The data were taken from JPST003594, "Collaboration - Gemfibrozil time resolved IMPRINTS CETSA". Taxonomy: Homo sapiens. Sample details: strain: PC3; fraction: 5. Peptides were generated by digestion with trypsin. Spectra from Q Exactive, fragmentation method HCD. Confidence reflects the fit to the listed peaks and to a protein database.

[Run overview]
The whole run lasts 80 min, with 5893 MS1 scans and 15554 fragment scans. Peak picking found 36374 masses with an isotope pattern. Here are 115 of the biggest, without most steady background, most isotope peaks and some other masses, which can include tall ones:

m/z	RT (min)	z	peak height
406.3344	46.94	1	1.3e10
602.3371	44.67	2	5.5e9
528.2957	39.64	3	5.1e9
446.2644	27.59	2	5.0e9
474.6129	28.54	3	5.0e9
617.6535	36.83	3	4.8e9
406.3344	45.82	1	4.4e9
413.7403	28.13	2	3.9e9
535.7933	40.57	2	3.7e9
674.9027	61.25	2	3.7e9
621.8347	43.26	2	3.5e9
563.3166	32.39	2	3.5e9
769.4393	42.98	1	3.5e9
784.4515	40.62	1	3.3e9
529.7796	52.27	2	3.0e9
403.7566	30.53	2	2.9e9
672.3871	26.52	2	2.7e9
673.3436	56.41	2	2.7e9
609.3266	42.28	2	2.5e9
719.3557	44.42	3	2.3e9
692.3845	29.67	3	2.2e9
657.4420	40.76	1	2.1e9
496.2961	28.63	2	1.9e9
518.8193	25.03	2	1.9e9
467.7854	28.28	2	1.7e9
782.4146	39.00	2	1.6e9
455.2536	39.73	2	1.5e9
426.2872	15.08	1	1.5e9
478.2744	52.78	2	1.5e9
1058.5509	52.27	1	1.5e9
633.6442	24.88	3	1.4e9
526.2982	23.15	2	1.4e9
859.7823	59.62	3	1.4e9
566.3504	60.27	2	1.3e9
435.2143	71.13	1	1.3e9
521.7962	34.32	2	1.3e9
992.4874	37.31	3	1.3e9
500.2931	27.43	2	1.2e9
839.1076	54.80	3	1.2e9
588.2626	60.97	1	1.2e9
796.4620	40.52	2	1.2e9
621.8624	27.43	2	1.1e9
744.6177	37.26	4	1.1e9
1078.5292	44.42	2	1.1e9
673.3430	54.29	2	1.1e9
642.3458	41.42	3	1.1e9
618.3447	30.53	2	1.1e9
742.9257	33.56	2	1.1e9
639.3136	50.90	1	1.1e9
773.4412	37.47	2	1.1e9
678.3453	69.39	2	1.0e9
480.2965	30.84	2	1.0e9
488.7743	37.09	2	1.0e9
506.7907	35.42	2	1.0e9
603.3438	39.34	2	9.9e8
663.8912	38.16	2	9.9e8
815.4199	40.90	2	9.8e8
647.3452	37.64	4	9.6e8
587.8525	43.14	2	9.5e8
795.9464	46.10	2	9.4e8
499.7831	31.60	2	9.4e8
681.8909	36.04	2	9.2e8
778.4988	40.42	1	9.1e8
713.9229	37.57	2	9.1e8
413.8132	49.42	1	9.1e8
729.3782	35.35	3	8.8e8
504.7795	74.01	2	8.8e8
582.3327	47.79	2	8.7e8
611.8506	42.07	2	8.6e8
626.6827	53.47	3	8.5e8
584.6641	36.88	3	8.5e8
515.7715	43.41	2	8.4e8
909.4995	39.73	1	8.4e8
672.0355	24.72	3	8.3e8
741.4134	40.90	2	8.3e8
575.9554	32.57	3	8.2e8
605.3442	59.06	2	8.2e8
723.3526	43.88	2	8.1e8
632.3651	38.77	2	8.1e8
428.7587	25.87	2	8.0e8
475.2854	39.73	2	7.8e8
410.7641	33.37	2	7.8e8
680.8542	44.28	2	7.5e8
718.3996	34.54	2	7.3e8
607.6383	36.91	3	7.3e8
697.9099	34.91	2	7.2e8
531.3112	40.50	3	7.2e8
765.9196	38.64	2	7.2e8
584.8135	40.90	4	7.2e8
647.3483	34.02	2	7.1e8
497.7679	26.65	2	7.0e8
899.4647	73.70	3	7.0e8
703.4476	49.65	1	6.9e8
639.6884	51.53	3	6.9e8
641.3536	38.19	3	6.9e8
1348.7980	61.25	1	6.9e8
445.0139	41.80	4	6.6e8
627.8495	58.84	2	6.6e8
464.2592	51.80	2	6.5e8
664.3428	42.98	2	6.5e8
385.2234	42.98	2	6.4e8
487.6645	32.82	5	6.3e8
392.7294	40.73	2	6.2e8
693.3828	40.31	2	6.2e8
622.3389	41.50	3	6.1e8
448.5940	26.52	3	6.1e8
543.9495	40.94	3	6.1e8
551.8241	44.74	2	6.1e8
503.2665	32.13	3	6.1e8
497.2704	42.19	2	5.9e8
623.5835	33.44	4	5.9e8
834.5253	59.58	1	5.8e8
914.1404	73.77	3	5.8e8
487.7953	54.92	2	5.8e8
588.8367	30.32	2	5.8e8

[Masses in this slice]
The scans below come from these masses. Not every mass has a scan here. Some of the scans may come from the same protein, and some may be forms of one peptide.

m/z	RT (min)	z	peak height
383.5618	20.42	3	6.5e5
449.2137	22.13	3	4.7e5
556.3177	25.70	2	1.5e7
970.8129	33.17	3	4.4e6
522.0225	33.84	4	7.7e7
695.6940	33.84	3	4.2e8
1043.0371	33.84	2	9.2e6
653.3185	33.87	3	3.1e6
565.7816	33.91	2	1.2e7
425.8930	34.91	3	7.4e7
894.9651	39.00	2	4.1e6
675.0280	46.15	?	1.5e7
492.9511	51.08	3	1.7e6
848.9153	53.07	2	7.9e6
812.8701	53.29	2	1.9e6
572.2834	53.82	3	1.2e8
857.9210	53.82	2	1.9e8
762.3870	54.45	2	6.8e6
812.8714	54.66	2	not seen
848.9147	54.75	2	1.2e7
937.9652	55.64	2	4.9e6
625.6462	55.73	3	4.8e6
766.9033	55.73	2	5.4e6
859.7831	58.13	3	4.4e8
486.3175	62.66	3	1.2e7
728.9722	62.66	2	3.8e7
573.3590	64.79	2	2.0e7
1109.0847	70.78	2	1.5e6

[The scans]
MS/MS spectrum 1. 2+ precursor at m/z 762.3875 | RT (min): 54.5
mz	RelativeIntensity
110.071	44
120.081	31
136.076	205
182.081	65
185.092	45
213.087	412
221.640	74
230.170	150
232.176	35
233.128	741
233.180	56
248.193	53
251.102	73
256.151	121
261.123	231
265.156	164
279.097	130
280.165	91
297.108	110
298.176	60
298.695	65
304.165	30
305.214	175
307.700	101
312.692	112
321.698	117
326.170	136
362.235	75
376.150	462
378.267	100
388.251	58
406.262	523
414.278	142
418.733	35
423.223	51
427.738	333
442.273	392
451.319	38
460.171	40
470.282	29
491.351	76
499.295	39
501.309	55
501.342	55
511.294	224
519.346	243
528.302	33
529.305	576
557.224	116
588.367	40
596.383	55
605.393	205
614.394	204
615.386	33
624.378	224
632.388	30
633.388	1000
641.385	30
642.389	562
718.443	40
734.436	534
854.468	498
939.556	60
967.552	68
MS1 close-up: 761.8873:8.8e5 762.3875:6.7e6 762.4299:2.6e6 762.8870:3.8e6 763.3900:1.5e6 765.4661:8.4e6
Ions assigned: y1 182.08, y2 297.11, y3 460.17, y4 557.22, b1 442.27, b2 529.31, b3 642.39, b5 854.47, b5^2+ 427.74, b6 967.55, y2-18 279.10, b2-18 511.29, b3-18 624.38, b5-18^2+ 418.73, a1 414.28, a2 501.31, a3 614.39, a6 939.56, SLP-18 internal 280.17, SLP internal 298.18, LPD internal 326.17, PYD internal 376.15, PDLP internal 423.22, Imm-H 110.07, Imm-Y 136.08, tag ion 305.21
Candidate sequences: {"(tmtpro)-HSLPDLPYDY": 0.99}

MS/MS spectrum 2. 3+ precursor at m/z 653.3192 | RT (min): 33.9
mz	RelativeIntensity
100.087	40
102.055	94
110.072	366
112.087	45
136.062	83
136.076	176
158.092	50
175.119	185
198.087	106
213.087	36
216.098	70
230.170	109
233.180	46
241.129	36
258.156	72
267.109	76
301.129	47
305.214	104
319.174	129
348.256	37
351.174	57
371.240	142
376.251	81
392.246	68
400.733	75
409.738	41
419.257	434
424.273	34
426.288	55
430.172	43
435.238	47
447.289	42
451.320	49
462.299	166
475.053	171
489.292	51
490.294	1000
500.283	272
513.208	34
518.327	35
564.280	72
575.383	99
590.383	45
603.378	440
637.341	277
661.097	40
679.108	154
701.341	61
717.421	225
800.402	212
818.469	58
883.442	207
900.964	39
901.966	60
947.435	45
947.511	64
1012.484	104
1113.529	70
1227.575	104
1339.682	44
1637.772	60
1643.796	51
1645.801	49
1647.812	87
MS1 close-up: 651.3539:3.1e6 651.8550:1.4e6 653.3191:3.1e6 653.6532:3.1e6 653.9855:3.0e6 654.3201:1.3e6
Ions assigned: y1 175.12, y3 435.24, y4 564.28, y5 701.34, y5^2+ 351.17, b1 419.26, b2 490.29, b3 603.38, b4 717.42, b5 818.47, b6 947.51, y1-17 158.09, y2-64 258.16, y3-64 371.24, y4-64 500.28, y5-64 637.34, y5-64^2+ 319.17, y6-64 800.40, y7-64 947.44, a2 462.30, a3 575.38, NT-18 internal 198.09, NT internal 216.10, HE internal 267.11, YH internal 301.13, YHE internal 430.17, Imm-E 102.06, Imm-H 110.07, Imm-R-17 112.09, Imm-Y 136.08, tag ion 305.21
Candidate sequences: {"(tmtpro)-NAINTEM(ox)YHEIM(ox)R": 0.99}

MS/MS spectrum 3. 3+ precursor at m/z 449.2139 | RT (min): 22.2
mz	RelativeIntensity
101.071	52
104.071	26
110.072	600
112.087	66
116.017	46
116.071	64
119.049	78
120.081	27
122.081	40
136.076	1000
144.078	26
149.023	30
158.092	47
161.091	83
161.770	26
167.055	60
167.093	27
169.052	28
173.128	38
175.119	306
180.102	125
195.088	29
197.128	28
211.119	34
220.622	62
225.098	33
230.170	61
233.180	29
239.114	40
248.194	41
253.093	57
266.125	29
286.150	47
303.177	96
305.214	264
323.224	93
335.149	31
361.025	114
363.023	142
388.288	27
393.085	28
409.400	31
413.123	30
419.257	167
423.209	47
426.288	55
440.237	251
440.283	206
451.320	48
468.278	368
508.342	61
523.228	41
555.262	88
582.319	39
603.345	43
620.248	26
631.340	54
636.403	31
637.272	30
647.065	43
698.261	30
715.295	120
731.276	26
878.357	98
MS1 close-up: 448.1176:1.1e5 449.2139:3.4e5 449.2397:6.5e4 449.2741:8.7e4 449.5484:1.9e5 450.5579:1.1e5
Ions assigned: y1 175.12, y2 303.18, y3 440.24, y3^2+ 220.62, y4 555.26, y5 715.30, y6 878.36, b1 468.28, b2 631.34, y1-17 158.09, y2-17 286.15, y3-17 423.21, y5-17 698.26, a1 440.28, a2 603.35, DH-28 internal 225.10, DH internal 253.09, HQ internal 266.13, C(cam)DH internal 413.12, Imm-Q 101.07, Imm-H 110.07, Imm-R-17 112.09, Imm-Y 136.08, tag ion 305.21
Candidate sequences: {"(tmtpro)-YYC(cam)DHQR": 0.99}

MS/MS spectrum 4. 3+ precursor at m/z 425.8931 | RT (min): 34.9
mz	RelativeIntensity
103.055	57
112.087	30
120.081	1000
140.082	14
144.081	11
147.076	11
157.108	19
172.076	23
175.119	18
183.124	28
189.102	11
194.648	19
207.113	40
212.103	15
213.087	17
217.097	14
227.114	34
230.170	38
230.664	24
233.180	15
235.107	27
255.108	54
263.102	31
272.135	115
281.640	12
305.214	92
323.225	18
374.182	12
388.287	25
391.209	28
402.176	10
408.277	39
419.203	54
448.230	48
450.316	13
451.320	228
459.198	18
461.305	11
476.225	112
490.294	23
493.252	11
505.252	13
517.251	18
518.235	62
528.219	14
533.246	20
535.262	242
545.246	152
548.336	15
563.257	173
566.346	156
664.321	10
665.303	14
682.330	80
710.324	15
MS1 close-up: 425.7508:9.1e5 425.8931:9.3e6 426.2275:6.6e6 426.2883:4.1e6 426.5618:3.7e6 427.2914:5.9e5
Ions assigned: y1 451.32, y2 566.35, b2 272.14, b3 419.20, b4 476.23, b5 563.26, b6 710.32, y2-18 548.34, b2-17 255.11, b3-17 402.18, b4-17 459.20, b5-18 545.25, a3 391.21, a4 448.23, a5 535.26, a6 682.33, SF-28 internal 207.11, SF-18 internal 217.10, SF internal 235.11, DF internal 263.10, Imm-R-17 112.09, Imm-F 120.08, tag ion 305.21
Candidate sequences: {"RDFGSFDK(tmtpro)": 0.99}

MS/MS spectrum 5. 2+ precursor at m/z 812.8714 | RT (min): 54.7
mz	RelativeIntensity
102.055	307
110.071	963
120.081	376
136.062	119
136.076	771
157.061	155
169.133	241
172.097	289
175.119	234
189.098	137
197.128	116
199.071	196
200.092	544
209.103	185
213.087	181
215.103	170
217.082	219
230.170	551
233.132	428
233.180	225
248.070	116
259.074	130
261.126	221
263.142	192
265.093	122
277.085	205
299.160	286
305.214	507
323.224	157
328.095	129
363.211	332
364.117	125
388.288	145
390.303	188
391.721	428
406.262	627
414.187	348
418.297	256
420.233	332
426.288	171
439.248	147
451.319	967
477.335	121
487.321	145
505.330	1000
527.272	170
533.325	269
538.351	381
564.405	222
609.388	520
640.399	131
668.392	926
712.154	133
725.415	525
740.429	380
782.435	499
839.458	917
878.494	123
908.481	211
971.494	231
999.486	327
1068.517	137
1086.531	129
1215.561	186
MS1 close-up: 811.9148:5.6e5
Ions assigned: y2 263.14, b1 406.26, b2 505.33, b3 668.39, b4 725.42, b5 782.44, b6 839.46, b7 999.49, b9 1215.56, b2-18 487.32, b8-18 1068.52, a2 477.34, a3 640.40, a7 971.49, SEM(ox) internal 364.12, Imm-E 102.06, Imm-Y 136.08, tag ion 305.21
Candidate sequences: {"(tmtpro)-TVYGGGC(cam)SEM(ox)LM": 0.99}

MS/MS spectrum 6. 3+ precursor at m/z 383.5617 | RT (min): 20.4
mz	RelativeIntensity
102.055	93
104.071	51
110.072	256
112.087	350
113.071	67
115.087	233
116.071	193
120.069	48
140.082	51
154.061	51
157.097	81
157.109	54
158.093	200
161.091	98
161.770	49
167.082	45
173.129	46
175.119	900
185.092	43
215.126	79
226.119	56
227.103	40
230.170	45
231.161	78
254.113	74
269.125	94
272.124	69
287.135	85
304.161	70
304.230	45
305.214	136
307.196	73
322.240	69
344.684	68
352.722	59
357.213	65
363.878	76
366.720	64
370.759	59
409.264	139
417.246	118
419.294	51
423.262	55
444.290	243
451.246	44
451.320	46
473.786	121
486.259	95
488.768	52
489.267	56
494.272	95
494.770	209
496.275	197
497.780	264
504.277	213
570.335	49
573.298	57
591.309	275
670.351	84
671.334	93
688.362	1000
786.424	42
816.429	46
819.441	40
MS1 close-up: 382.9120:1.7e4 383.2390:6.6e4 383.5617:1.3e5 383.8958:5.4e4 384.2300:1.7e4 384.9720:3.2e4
Ions assigned: y1 175.12, y2 304.16, y3 417.25, y4 504.28, y5 591.31, y6 688.36, y6^2+ 344.68, b1^2+ 231.16, b4^2+ 366.72, b5^2+ 423.26, y1-18 157.11, y1-17 158.09, y2-17 287.14, y5-18 573.30, y6-18 670.35, y6-17 671.33, PS-28 internal 157.10, PS-18 internal 167.08, PS internal 185.09, PSS-18 internal 254.11, PSS internal 272.12, Imm-E 102.06, Imm-R-17 112.09, tag ion 305.21
Candidate sequences: {"(tmtpro)-RPSSLER": 0.99}

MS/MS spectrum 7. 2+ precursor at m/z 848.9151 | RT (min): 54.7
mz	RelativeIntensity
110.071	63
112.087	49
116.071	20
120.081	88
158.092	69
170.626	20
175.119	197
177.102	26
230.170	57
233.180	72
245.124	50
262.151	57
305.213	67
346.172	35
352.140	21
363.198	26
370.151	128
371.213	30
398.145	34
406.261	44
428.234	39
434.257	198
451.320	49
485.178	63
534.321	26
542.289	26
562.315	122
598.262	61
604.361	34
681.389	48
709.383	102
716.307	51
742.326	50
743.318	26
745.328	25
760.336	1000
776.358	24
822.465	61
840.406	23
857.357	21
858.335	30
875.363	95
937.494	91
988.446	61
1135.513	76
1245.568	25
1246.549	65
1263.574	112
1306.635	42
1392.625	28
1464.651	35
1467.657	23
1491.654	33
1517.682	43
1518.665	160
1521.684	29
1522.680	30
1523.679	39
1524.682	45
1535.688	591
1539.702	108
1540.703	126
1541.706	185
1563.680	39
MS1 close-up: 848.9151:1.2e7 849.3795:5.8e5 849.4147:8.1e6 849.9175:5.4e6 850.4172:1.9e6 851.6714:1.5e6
Ions assigned: y1 175.12, y2 262.15, y3 363.20, y7 760.34, y8 875.36, y9 988.45, y10 1135.51, y11 1263.57, b1 434.26, b2 562.32, b3 709.38, b4 822.47, b5 937.49, y1-17 158.09, y2-17 245.12, y3-17 346.17, y7-18 742.33, y8-18 857.36, y8-17 858.34, y11-18 1245.57, y11-17 1246.55, a1 406.26, a2 534.32, a3 681.39, prec-17^2+ 840.41, GD(-h2o)GW internal 398.15, Imm-R-17 112.09, Imm-F 120.08, tag ion 305.21
Candidate sequences: {"(tmtpro)-EQFLDGD(-h2o)GWTSR": 0.85}

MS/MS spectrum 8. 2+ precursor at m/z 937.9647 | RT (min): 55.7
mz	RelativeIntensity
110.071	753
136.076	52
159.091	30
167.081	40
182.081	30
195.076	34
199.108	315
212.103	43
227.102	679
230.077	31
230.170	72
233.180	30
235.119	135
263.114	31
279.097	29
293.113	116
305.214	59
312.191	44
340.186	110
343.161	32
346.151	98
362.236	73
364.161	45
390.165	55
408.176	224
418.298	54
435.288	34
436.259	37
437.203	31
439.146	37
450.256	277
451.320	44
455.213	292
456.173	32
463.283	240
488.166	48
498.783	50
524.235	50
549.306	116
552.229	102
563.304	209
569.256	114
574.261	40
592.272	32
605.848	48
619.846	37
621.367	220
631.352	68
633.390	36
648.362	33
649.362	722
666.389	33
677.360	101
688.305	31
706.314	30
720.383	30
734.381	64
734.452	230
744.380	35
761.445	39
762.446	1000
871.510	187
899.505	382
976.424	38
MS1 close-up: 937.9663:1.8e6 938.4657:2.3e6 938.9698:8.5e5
Ions assigned: y1 182.08, y3 408.18, y8 976.42, b1 362.24, b2 463.28, b3 649.36, b4 762.45, b5 899.51, b6^2+ 498.78, b7^2+ 563.30, b8^2+ 619.85, b9^2+ 677.36, b10^2+ 734.38, y2-18 293.11, y3-18 390.17, b3-18 631.35, a2 435.29, a3 621.37, a4 734.45, a5 871.51, PE-28 internal 199.11, NP internal 212.10, PE internal 227.10, DN internal 230.08, HP internal 235.12, PEI internal 340.19, IDN internal 343.16, HPE-18 internal 346.15, HPE internal 364.16, PEID internal 455.21, DNPE internal 456.17, PEIDN internal 569.26, Imm-H 110.07, Imm-Y 136.08, Imm-W 159.09, tag ion 305.21
Candidate sequences: {"(tmtpro)-GTWIHPEIDNPEY": 0.99}

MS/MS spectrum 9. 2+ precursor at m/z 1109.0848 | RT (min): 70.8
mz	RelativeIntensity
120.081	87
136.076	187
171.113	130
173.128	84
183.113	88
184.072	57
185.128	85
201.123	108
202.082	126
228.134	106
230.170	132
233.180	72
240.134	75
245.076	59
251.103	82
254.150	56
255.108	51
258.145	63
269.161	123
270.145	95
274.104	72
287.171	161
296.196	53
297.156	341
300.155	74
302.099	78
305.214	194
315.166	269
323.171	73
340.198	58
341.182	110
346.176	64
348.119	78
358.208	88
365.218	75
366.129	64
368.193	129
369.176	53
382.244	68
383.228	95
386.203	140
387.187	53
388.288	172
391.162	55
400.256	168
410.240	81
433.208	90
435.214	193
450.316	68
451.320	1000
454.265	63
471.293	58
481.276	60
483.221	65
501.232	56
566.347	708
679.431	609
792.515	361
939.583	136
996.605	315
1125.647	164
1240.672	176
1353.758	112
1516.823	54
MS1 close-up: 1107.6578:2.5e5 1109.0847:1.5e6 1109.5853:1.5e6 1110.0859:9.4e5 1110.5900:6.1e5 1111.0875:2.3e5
Ions assigned: y1 451.32, y2 566.35, y3 679.43, y4 792.52, y5 939.58, y6 996.61, y7 1125.65, y8 1240.67, y9 1353.76, y10 1516.82, b2 171.11, b3 228.13, b4 315.17, b4-18 297.16, b5-18 410.24, b6-18 481.28, a4 287.17, SL-28 internal 173.13, SL-18 internal 183.11, GGS-18 internal 184.07, LA internal 185.13, SL internal 201.12, GGS internal 202.08, GSL-18 internal 240.13, DE internal 245.08, SY internal 251.10, GSL internal 258.15, ADS internal 274.10, LAD internal 300.16, DEG internal 302.10, DSY-18 internal 348.12, DSY internal 366.13, SLAD internal 387.19, Imm-F 120.08, Imm-Y 136.08, tag ion 305.21
Candidate sequences: {"LGGSLADSYLDEGFLLDK(tmtpro)": 0.95}

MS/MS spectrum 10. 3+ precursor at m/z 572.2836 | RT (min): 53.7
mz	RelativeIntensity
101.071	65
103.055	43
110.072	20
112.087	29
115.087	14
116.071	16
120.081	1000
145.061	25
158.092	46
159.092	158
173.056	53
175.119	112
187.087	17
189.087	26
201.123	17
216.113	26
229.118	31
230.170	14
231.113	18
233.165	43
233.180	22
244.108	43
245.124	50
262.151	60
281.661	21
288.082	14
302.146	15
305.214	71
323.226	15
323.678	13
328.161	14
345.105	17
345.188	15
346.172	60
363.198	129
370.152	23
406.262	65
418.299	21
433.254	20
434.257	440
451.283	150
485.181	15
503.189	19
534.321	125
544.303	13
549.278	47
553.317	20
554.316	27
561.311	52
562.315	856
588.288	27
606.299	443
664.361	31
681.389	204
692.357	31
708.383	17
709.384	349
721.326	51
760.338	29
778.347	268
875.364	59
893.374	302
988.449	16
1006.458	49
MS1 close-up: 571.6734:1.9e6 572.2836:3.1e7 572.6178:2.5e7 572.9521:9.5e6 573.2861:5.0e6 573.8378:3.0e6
Against scan 7, this peptide measures about 18.01 Da heavier. The peaks in common include that scan's b1, b2, b3, y1, y2 and y3. Moved by the same mass: that scan's y7 to 778.35, y8 to 893.37, y9 to 1006.46.
Ions assigned: y1 175.12, y2 262.15, y3 363.20, y4 549.28, y5 606.30, y6 721.33, y7 778.35, y8 893.37, y9 1006.46, b1 434.26, b2 562.32, b3 709.38, y1-17 158.09, y2-17 245.12, y3-18 345.19, y3-17 346.17, y5-18 588.29, y7-18 760.34, y8-18 875.36, y9-18 988.45, b2-18 544.30, b3-17 692.36, a1 406.26, a2 534.32, a3 681.39, DG-28 internal 145.06, DG internal 173.06, TS internal 189.09, LD-28 internal 201.12, GW-28 internal 216.11, LD internal 229.12, GW internal 244.11, DGD internal 288.08, DGDG internal 345.11, Imm-Q 101.07, Imm-R-17 112.09, Imm-F 120.08, Imm-W 159.09, tag ion 305.21
Candidate sequences: {"(tmtpro)-EQFLDGDGWTSR": 0.99}

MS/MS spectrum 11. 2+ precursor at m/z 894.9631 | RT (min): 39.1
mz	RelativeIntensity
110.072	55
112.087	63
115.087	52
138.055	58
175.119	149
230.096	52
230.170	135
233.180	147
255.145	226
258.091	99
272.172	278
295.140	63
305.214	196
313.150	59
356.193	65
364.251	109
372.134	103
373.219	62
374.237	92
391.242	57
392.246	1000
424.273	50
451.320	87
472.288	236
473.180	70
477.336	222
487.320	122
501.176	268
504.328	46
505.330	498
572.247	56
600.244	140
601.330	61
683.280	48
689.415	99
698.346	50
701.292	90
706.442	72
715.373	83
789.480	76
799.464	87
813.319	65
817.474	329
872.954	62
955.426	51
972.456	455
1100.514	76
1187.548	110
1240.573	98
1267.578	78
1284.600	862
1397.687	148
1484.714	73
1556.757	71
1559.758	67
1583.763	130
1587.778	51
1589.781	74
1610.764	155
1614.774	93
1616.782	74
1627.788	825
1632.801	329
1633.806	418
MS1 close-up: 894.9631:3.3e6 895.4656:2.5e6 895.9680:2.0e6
Ions assigned: y1 175.12, y2 272.17, y3 373.22, y4 472.29, y5 601.33, y6 715.37, y8 972.46, y9 1100.51, y10 1187.55, y11 1284.60, y12 1397.69, b1 392.25, b2 505.33, b4 689.42, b5 817.47, y2-17 255.15, y3-17 356.19, y6-17 698.35, y8-17 955.43, y11-17 1267.58, b2-18 487.32, b5-18 799.46, a1 364.25, a2 477.34, a5 789.48, PC(cam)-28 internal 230.10, PC(cam) internal 258.09, PSQ-18 internal 295.14, PSQ internal 313.15, PC(cam)N internal 372.13, SQPC(cam) internal 473.18, PC(cam)NE internal 501.18, PC(cam)NEV internal 600.24, PC(cam)NEVT internal 701.29, Imm-R-17 112.09, tag ion 305.21
Candidate sequences: {"(tmtpro)-SLPSQPC(cam)NEVTPR": 0.99}

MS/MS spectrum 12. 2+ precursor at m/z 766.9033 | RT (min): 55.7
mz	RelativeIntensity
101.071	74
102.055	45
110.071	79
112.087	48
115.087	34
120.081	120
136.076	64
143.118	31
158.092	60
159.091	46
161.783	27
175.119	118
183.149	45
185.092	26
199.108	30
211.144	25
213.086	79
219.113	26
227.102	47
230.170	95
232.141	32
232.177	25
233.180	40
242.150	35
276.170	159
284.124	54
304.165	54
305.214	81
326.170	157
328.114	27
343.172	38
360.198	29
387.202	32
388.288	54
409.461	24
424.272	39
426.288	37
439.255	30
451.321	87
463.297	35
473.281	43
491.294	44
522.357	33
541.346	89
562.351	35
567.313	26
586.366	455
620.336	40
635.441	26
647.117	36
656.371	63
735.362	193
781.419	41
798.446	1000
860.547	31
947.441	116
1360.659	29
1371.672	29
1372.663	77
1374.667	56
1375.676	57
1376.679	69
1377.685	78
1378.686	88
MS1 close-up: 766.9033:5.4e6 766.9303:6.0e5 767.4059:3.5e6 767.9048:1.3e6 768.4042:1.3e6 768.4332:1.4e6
Ions assigned: y1 175.12, y2 232.14, y3 360.20, y4 473.28, y5 586.37, y7 798.45, b1 491.29, b2 620.34, b3 735.36, b5 947.44, y1-17 158.09, y3-17 343.17, y7-17 781.42, a1 463.30, DP-28 internal 185.09, DP internal 213.09, LQ internal 242.15, PDL internal 326.17, DPD internal 328.11, PDLL internal 439.26, PDLLQ internal 567.31, Imm-Q 101.07, Imm-E 102.06, Imm-R-17 112.09, Imm-W 159.09, tag ion 305.21
Candidate sequences: {"(tmtpro)-WEDPDLLQGR": 0.99}

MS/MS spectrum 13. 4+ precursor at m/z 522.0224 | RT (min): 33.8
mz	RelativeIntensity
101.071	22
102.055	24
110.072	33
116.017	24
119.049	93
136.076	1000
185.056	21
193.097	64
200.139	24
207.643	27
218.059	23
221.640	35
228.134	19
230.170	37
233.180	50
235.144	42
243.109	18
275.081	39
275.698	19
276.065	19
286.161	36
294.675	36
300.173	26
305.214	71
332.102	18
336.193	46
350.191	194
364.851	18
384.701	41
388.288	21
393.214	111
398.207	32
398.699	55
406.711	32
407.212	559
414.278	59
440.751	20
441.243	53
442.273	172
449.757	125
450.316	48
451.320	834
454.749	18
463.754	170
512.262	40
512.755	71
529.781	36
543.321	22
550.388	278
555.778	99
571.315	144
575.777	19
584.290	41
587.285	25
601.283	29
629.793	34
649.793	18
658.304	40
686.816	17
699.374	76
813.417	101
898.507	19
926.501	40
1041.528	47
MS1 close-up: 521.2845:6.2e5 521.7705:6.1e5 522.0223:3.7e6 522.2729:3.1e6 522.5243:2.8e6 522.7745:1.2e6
Ions assigned: y1 451.32, y2 550.39, y2^2+ 275.70, b1 442.27, b1^2+ 221.64, b2 571.32, b2^2+ 286.16, b3 699.37, b3^2+ 350.19, b4 813.42, b4^2+ 407.21, b5 926.50, b5^2+ 463.75, b6 1041.53, b7^2+ 601.28, b8^2+ 629.79, b9^2+ 658.30, b10^2+ 686.82, b4-18^2+ 398.21, b4-17^2+ 398.70, b5-18^2+ 454.75, b6-18^2+ 512.26, b6-17^2+ 512.76, b9-17^2+ 649.79, a1 414.28, a2 543.32, a5 898.51, NI-28 internal 200.14, C(cam)G internal 218.06, NI internal 228.13, QN internal 243.11, C(cam)GG internal 275.08, DC(cam) internal 276.07, C(cam)GGG internal 332.10, Imm-Q 101.07, Imm-E 102.06, Imm-H 110.07, Imm-Y 136.08, tag ion 305.21
Candidate sequences: {"(tmtpro)-HEQNIDC(cam)GGGYVK(tmtpro)": 0.99}

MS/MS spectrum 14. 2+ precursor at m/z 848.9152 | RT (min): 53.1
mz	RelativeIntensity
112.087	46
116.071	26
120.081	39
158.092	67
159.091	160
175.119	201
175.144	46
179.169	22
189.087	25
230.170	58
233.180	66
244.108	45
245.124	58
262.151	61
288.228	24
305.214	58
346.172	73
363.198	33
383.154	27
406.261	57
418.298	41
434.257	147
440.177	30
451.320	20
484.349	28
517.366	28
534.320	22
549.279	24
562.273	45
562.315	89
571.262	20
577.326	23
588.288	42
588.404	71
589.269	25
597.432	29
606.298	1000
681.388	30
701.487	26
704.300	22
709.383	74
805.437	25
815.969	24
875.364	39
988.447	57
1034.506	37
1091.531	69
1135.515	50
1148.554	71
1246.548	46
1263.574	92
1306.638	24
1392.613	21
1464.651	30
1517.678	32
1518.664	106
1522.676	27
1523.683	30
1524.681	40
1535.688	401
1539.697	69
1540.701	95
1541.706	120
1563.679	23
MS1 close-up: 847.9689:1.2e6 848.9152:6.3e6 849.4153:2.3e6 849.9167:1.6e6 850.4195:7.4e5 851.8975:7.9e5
Same precursor as scan 7, but 2 min earlier. A modification may sit on another residue here, which would move the fragments between the two sites. Recurring here: scan 7's b3, y1, y2, y3, y8, y9, y10 and y11.
Ions assigned: y1 175.12, y2 262.15, y3 363.20, y4 549.28, y5 606.30, y8 875.36, y9 988.45, y10 1135.52, y11 1263.57, b1 434.26, b2 562.32, b3 709.38, b7 1091.53, b8 1148.55, y1-17 158.09, y2-17 245.12, y3-17 346.17, y5-18 588.29, y5-17 589.27, y6-17 704.30, y11-17 1246.55, b4-17 805.44, a1 406.26, a2 534.32, a3 681.39, TS internal 189.09, GW internal 244.11, LD(-h2o)GD internal 383.15, Imm-R-17 112.09, Imm-F 120.08, Imm-W 159.09, tag ion 305.21
Candidate sequences: {"(tmtpro)-EQFLD(-h2o)GDGWTSR": 0.75, "(tmtpro)-EQFLDGD(-h2o)GWTSR": 0.15}
Too few site-determining ions to place the modification firmly.

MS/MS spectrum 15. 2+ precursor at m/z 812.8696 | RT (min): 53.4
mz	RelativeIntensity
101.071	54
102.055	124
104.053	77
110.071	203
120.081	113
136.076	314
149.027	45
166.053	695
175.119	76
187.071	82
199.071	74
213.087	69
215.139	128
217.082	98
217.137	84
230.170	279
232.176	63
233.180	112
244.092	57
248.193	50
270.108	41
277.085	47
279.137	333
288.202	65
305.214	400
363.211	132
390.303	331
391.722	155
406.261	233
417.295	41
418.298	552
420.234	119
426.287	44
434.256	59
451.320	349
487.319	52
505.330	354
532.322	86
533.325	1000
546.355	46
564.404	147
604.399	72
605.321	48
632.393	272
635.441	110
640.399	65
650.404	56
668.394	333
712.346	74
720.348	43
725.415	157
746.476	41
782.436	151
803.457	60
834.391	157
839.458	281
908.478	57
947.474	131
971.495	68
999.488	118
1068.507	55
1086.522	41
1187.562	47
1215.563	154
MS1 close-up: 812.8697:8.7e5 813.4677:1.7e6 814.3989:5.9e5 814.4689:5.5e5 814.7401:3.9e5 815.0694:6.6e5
The same precursor as scan 5. A modification may sit on another residue here, which would move the fragments between the two sites. Recurring here: that scan's b1, b2, b3, b4, b5, b6, b7 and b9.
Ions assigned: y1 166.05, y2 279.14, b1 406.26, b2 505.33, b3 668.39, b4 725.42, b5 782.44, b6 839.46, b7 999.49, b8 1086.52, b9 1215.56, y2-64 215.14, b2-18 487.32, b8-18 1068.51, a3 640.40, a7 971.50, a9 1187.56, Imm-E 102.06, Imm-M 104.05, Imm-Y 136.08, tag ion 305.21
Candidate sequences: {"(tmtpro)-TVYGGGC(cam)SEMLM(ox)": 0.99}

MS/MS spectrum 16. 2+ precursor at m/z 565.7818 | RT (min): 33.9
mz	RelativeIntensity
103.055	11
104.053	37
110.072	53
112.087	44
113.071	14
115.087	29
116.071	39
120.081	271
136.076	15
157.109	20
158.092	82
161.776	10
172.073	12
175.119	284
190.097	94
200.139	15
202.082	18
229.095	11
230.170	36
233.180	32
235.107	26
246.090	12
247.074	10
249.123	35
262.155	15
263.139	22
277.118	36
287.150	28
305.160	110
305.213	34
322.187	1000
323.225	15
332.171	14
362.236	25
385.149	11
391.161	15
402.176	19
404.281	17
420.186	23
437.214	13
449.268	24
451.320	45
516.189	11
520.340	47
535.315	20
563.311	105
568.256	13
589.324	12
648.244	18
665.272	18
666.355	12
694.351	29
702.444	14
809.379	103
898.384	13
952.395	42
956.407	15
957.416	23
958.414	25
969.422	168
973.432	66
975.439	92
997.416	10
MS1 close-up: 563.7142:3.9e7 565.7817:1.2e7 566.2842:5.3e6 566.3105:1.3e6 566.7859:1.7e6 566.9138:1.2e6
Ions assigned: y1 175.12, y2 322.19, y3 437.21, y4 568.26, b1 362.24, b2 449.27, b3 563.31, b4 694.35, b5 809.38, y1-18 157.11, y1-17 158.09, y2-17 305.16, y3-17 420.19, y5-17 665.27, a3 535.32, a4 666.36, SN internal 202.08, NM internal 246.09, MD internal 247.07, Imm-M 104.05, Imm-R-17 112.09, Imm-F 120.08, tag ion 305.21
Candidate sequences: {"(tmtpro)-GSNMDFR": 0.99}

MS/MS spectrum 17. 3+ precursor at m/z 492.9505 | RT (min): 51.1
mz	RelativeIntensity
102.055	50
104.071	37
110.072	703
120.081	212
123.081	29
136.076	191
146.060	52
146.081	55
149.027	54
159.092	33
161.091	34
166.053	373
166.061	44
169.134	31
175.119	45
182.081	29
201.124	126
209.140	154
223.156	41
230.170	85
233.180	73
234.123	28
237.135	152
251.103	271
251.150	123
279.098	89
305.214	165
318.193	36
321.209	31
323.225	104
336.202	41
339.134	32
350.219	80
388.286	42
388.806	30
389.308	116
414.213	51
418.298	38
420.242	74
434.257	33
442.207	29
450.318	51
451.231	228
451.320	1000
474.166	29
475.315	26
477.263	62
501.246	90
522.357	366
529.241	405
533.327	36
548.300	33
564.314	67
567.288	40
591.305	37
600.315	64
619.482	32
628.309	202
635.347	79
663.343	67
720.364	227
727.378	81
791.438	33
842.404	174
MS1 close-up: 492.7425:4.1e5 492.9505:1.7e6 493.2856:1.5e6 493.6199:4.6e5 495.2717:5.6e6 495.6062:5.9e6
Ions assigned: y1 451.32, y2 522.36, b2 279.10, b4 529.24, b5 628.31, b6 727.38, b7 842.40, a2 251.10, a4 501.25, a5 600.32, HV-28 internal 209.14, IH-28 internal 223.16, HV internal 237.14, IH internal 251.15, HVV internal 336.20, IHV internal 350.22, YIH internal 414.21, HVVD internal 451.23, Imm-H 110.07, Imm-Y 136.08, tag ion 305.21
Candidate sequences: {"DYIHVVDLAK(tmtpro)": 0.99}

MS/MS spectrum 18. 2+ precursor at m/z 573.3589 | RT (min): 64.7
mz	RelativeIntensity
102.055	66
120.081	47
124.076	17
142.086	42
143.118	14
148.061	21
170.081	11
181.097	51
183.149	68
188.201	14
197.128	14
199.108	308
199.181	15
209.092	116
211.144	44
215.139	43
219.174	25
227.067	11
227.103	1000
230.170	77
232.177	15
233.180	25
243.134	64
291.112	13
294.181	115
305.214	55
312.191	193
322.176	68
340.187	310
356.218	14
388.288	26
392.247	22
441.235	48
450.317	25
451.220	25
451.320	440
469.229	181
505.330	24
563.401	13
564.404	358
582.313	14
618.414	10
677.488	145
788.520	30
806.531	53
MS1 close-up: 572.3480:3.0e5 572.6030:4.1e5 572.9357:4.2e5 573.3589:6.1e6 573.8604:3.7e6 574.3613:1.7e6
Ions assigned: y1 451.32, y2 564.40, y3 677.49, y4 806.53, b2 227.10, b3 340.19, b4 469.23, b5 582.31, y4-18 788.52, b2-18 209.09, b3-18 322.18, b4-18 451.22, a2 199.11, a3 312.19, a4 441.24, IE-28 internal 215.14, IE internal 243.13, IEL internal 356.22, Imm-E 102.06, tag ion 305.21
Candidate sequences: {"(ac)-PSIELLK(tmtpro)": 0.75}

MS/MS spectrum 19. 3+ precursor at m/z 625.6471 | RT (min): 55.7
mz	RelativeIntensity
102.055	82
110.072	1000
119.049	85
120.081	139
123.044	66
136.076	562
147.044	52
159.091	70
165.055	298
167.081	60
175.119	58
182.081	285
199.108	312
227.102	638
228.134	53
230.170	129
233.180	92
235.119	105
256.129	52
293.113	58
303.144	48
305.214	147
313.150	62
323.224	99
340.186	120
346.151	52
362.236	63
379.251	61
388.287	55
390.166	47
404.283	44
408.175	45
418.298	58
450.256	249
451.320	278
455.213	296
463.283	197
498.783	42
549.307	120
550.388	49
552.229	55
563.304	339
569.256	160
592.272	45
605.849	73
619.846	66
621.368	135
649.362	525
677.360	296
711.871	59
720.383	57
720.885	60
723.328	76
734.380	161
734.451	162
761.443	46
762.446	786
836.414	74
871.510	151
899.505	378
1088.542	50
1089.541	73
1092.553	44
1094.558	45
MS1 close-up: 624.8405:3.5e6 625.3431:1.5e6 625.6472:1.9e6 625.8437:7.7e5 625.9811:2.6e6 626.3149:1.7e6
The same neutral mass as scan 8, in a different charge state and at about the same time. The peaks in common include that scan's b5, b6^2+, b7^2+, b8^2+, b9^2+, b10^2+, y1 and y3.
Ions assigned: y1 182.08, y3 408.18, b1 362.24, b2 463.28, b3 649.36, b4 762.45, b5 899.51, b5^2+ 450.26, b6^2+ 498.78, b7^2+ 563.30, b8^2+ 619.85, b9^2+ 677.36, b10^2+ 734.38, y2-18 293.11, y3-18 390.17, a3 621.37, a4 734.45, a5 871.51, PE-28 internal 199.11, PE internal 227.10, HP internal 235.12, PEI internal 340.19, PEID internal 455.21, PEIDN internal 569.26, Imm-E 102.06, Imm-H 110.07, Imm-Y 136.08, Imm-W 159.09, tag ion 305.21
Candidate sequences: {"(tmtpro)-GTWIHPEIDNPEY": 0.99}

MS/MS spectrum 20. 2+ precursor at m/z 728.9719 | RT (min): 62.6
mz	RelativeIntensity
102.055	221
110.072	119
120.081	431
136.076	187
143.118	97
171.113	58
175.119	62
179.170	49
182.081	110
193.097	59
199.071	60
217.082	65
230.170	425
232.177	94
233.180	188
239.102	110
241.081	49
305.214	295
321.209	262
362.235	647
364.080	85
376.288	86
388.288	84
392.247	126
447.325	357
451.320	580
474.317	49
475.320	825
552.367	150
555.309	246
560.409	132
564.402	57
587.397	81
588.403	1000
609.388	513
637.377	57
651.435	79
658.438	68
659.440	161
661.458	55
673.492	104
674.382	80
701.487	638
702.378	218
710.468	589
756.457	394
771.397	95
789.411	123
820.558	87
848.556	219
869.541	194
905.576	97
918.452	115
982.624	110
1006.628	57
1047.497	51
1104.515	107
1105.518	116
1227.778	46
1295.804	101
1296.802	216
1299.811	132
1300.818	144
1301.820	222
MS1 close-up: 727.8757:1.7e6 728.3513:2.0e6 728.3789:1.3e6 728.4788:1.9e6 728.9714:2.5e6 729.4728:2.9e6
Ions assigned: y1 451.32, y2 552.37, y3 609.39, y4 756.46, y5 869.54, y6 982.62, b1 362.24, b2 475.32, b3 588.40, b4 701.49, b5 848.56, b6 905.58, b7 1006.63, a2 447.33, a3 560.41, a4 673.49, a5 820.56, Imm-F 120.08, tag ion 305.21
Candidate sequences: {"(tmtpro)-GILLFGTK(tmtpro)": 0.99}

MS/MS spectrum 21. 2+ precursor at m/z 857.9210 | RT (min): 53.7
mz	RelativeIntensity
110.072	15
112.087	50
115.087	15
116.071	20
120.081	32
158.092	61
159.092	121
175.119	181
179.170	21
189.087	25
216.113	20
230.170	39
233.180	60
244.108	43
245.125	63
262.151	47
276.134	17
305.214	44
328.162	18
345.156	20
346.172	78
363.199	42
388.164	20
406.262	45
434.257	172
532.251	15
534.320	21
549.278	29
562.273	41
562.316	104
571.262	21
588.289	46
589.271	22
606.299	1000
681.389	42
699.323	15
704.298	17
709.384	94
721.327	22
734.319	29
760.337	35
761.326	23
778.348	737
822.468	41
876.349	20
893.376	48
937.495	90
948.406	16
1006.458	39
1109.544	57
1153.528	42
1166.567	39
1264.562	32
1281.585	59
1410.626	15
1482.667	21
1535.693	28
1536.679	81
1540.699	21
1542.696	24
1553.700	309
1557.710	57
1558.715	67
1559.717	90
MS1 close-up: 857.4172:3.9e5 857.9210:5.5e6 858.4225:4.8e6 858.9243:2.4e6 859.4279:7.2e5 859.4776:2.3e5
The same neutral mass as scan 10, at another charge and at about the same time. Recurring here: that scan's y2, y3, y4, y5, y6, y7, y8 and y9.
Ions assigned: y1 175.12, y2 262.15, y3 363.20, y4 549.28, y5 606.30, y6 721.33, y7 778.35, y8 893.38, y9 1006.46, y10 1153.53, y11 1281.59, b1 434.26, b2 562.32, b3 709.38, b4 822.47, b5 937.50, b7 1109.54, b8 1166.57, y1-17 158.09, y2-17 245.13, y3-17 346.17, y4-17 532.25, y5-18 588.29, y5-17 589.27, y6-17 704.30, y7-18 760.34, y7-17 761.33, y8-17 876.35, y11-17 1264.56, a1 406.26, a2 534.32, a3 681.39, TS internal 189.09, GW-28 internal 216.11, GW internal 244.11, QF internal 276.13, GWT internal 345.16, Imm-R-17 112.09, Imm-F 120.08, Imm-W 159.09, tag ion 305.21
Candidate sequences: {"(tmtpro)-EQFLDGDGWTSR": 0.99}

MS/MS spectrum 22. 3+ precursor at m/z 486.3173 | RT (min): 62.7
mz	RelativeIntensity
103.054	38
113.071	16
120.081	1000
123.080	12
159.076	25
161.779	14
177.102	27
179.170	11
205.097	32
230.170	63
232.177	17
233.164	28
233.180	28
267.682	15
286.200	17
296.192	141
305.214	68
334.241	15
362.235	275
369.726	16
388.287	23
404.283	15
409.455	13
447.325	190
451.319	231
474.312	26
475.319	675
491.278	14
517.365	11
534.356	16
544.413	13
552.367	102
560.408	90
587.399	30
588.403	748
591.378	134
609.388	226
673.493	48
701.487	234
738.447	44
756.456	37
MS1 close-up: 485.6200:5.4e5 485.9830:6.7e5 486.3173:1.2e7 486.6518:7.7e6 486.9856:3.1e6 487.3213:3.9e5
The same neutral mass as scan 20, at another charge and at about the same time. Recurring here: that scan's b1, b2, b3, b4, y1, y2, y3 and y4.
Ions assigned: y1 451.32, y2 552.37, y3 609.39, y4 756.46, b1 362.24, b2 475.32, b3 588.40, b4 701.49, y2-18 534.36, y2-18^2+ 267.68, y3-18 591.38, y3-18^2+ 296.19, y4-18 738.45, y4-18^2+ 369.73, a1 334.24, a2 447.33, a3 560.41, a4 673.49, GT internal 159.08, FG-28 internal 177.10, FG internal 205.10, Imm-F 120.08, tag ion 305.21
Candidate sequences: {"(tmtpro)-GILLFGTK(tmtpro)": 0.99}

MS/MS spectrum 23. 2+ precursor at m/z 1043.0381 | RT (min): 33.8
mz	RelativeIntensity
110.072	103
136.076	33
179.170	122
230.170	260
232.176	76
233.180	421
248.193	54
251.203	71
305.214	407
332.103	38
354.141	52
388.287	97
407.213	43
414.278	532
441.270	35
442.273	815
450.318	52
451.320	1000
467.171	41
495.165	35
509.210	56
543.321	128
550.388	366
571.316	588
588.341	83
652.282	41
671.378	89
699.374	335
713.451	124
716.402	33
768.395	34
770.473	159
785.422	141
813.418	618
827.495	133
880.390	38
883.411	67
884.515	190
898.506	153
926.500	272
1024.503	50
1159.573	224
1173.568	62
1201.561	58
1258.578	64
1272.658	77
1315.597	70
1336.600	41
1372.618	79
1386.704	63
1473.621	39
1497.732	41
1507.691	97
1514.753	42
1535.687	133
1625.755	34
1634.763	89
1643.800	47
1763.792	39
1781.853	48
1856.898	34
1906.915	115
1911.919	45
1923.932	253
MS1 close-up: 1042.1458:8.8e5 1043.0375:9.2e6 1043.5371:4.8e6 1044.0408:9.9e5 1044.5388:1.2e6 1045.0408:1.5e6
Same neutral mass as scan 13, at another charge and at about the same time. The peaks in common include scan 13's b1, b2, b3, b4, b5, y1 and y2.
Ions assigned: y1 451.32, y2 550.39, y3 713.45, y4 770.47, y5 827.50, y6 884.52, y8 1159.57, y9 1272.66, y10 1386.70, y11 1514.75, y12 1643.80, b1 442.27, b2 571.32, b3 699.37, b4 813.42, b5 926.50, b7 1201.56, b8 1258.58, b9 1315.60, b10 1372.62, b11 1535.69, b12 1634.76, y11-17 1497.73, b6-17 1024.50, a1 414.28, a2 543.32, a3 671.38, a4 785.42, a5 898.51, a7 1173.57, a11 1507.69, C(cam)GGG internal 332.10, Imm-H 110.07, Imm-Y 136.08, tag ion 305.21
Candidate sequences: {"(tmtpro)-HEQNIDC(cam)GGGYVK(tmtpro)": 0.99}

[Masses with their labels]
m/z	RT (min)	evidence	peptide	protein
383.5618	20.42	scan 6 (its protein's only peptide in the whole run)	(tmtpro)-RPSSLER	FLG, a contaminant (rests on one peptide)
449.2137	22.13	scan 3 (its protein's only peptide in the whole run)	(tmtpro)-YYC(cam)DHQR	R3HDM1 (rests on one peptide)
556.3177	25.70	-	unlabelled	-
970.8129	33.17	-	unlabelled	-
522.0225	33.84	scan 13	(tmtpro)-HEQNIDC(cam)GGGYVK(tmtpro)	CALR
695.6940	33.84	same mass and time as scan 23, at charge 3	(tmtpro)-HEQNIDC(cam)GGGYVK(tmtpro)	CALR
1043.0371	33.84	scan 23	(tmtpro)-HEQNIDC(cam)GGGYVK(tmtpro)	CALR
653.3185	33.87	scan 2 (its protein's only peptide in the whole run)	(tmtpro)-NAINTEM(ox)YHEIM(ox)R	ECI2 (rests on one peptide)
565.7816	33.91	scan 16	(tmtpro)-GSNMDFR	EIF4H
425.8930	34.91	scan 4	RDFGSFDK(tmtpro)	SOD2
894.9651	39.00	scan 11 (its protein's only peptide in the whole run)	(tmtpro)-SLPSQPC(cam)NEVTPR	DUSP3 (rests on one peptide)
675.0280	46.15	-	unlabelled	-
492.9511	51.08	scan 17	DYIHVVDLAK(tmtpro)	GALE
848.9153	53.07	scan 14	(tmtpro)-EQFLD(-h2o)GDGWTSR (site uncertain)	CALR
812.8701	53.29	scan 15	(tmtpro)-TVYGGGC(cam)SEMLM(ox)	CCT2
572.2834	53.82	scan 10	(tmtpro)-EQFLDGDGWTSR	CALR
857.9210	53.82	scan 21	(tmtpro)-EQFLDGDGWTSR	CALR
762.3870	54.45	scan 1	(tmtpro)-HSLPDLPYDY	SOD2
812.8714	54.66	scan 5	(tmtpro)-TVYGGGC(cam)SEM(ox)LM	CCT2
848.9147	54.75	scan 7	(tmtpro)-EQFLDGD(-h2o)GWTSR	CALR
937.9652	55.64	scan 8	(tmtpro)-GTWIHPEIDNPEY	CALR
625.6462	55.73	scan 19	(tmtpro)-GTWIHPEIDNPEY	CALR
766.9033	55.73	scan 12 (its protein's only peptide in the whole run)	(tmtpro)-WEDPDLLQGR	COX16 (rests on one peptide)
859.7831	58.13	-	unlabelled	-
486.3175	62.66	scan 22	(tmtpro)-GILLFGTK(tmtpro)	ACADVL
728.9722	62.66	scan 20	(tmtpro)-GILLFGTK(tmtpro)	ACADVL
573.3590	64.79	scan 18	(ac)-PSIELLK(tmtpro) (uncertain)	-
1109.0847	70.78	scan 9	LGGSLADSYLDEGFLLDK(tmtpro)	CCT2

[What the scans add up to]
- Scans 1 and 4: 2 peptides of Superoxide dismutase [Mn], mitochondrial (SOD2, P04179). These scans cover residues 26-35 and 123-130 of its 222 residues.
- Scans 5, 9 and 15: 2 peptides of T-complex protein 1 subunit beta (CCT2, P78371). These scans cover residues 205-222 and 406-417 of its 535 residues.
- Scans 7, 8, 10, 13, 14, 19, 21 and 23: 3 peptides of Calreticulin (CALR, P27797). These scans cover residues 25-36, 99-111 and 287-299 of its 417 residues.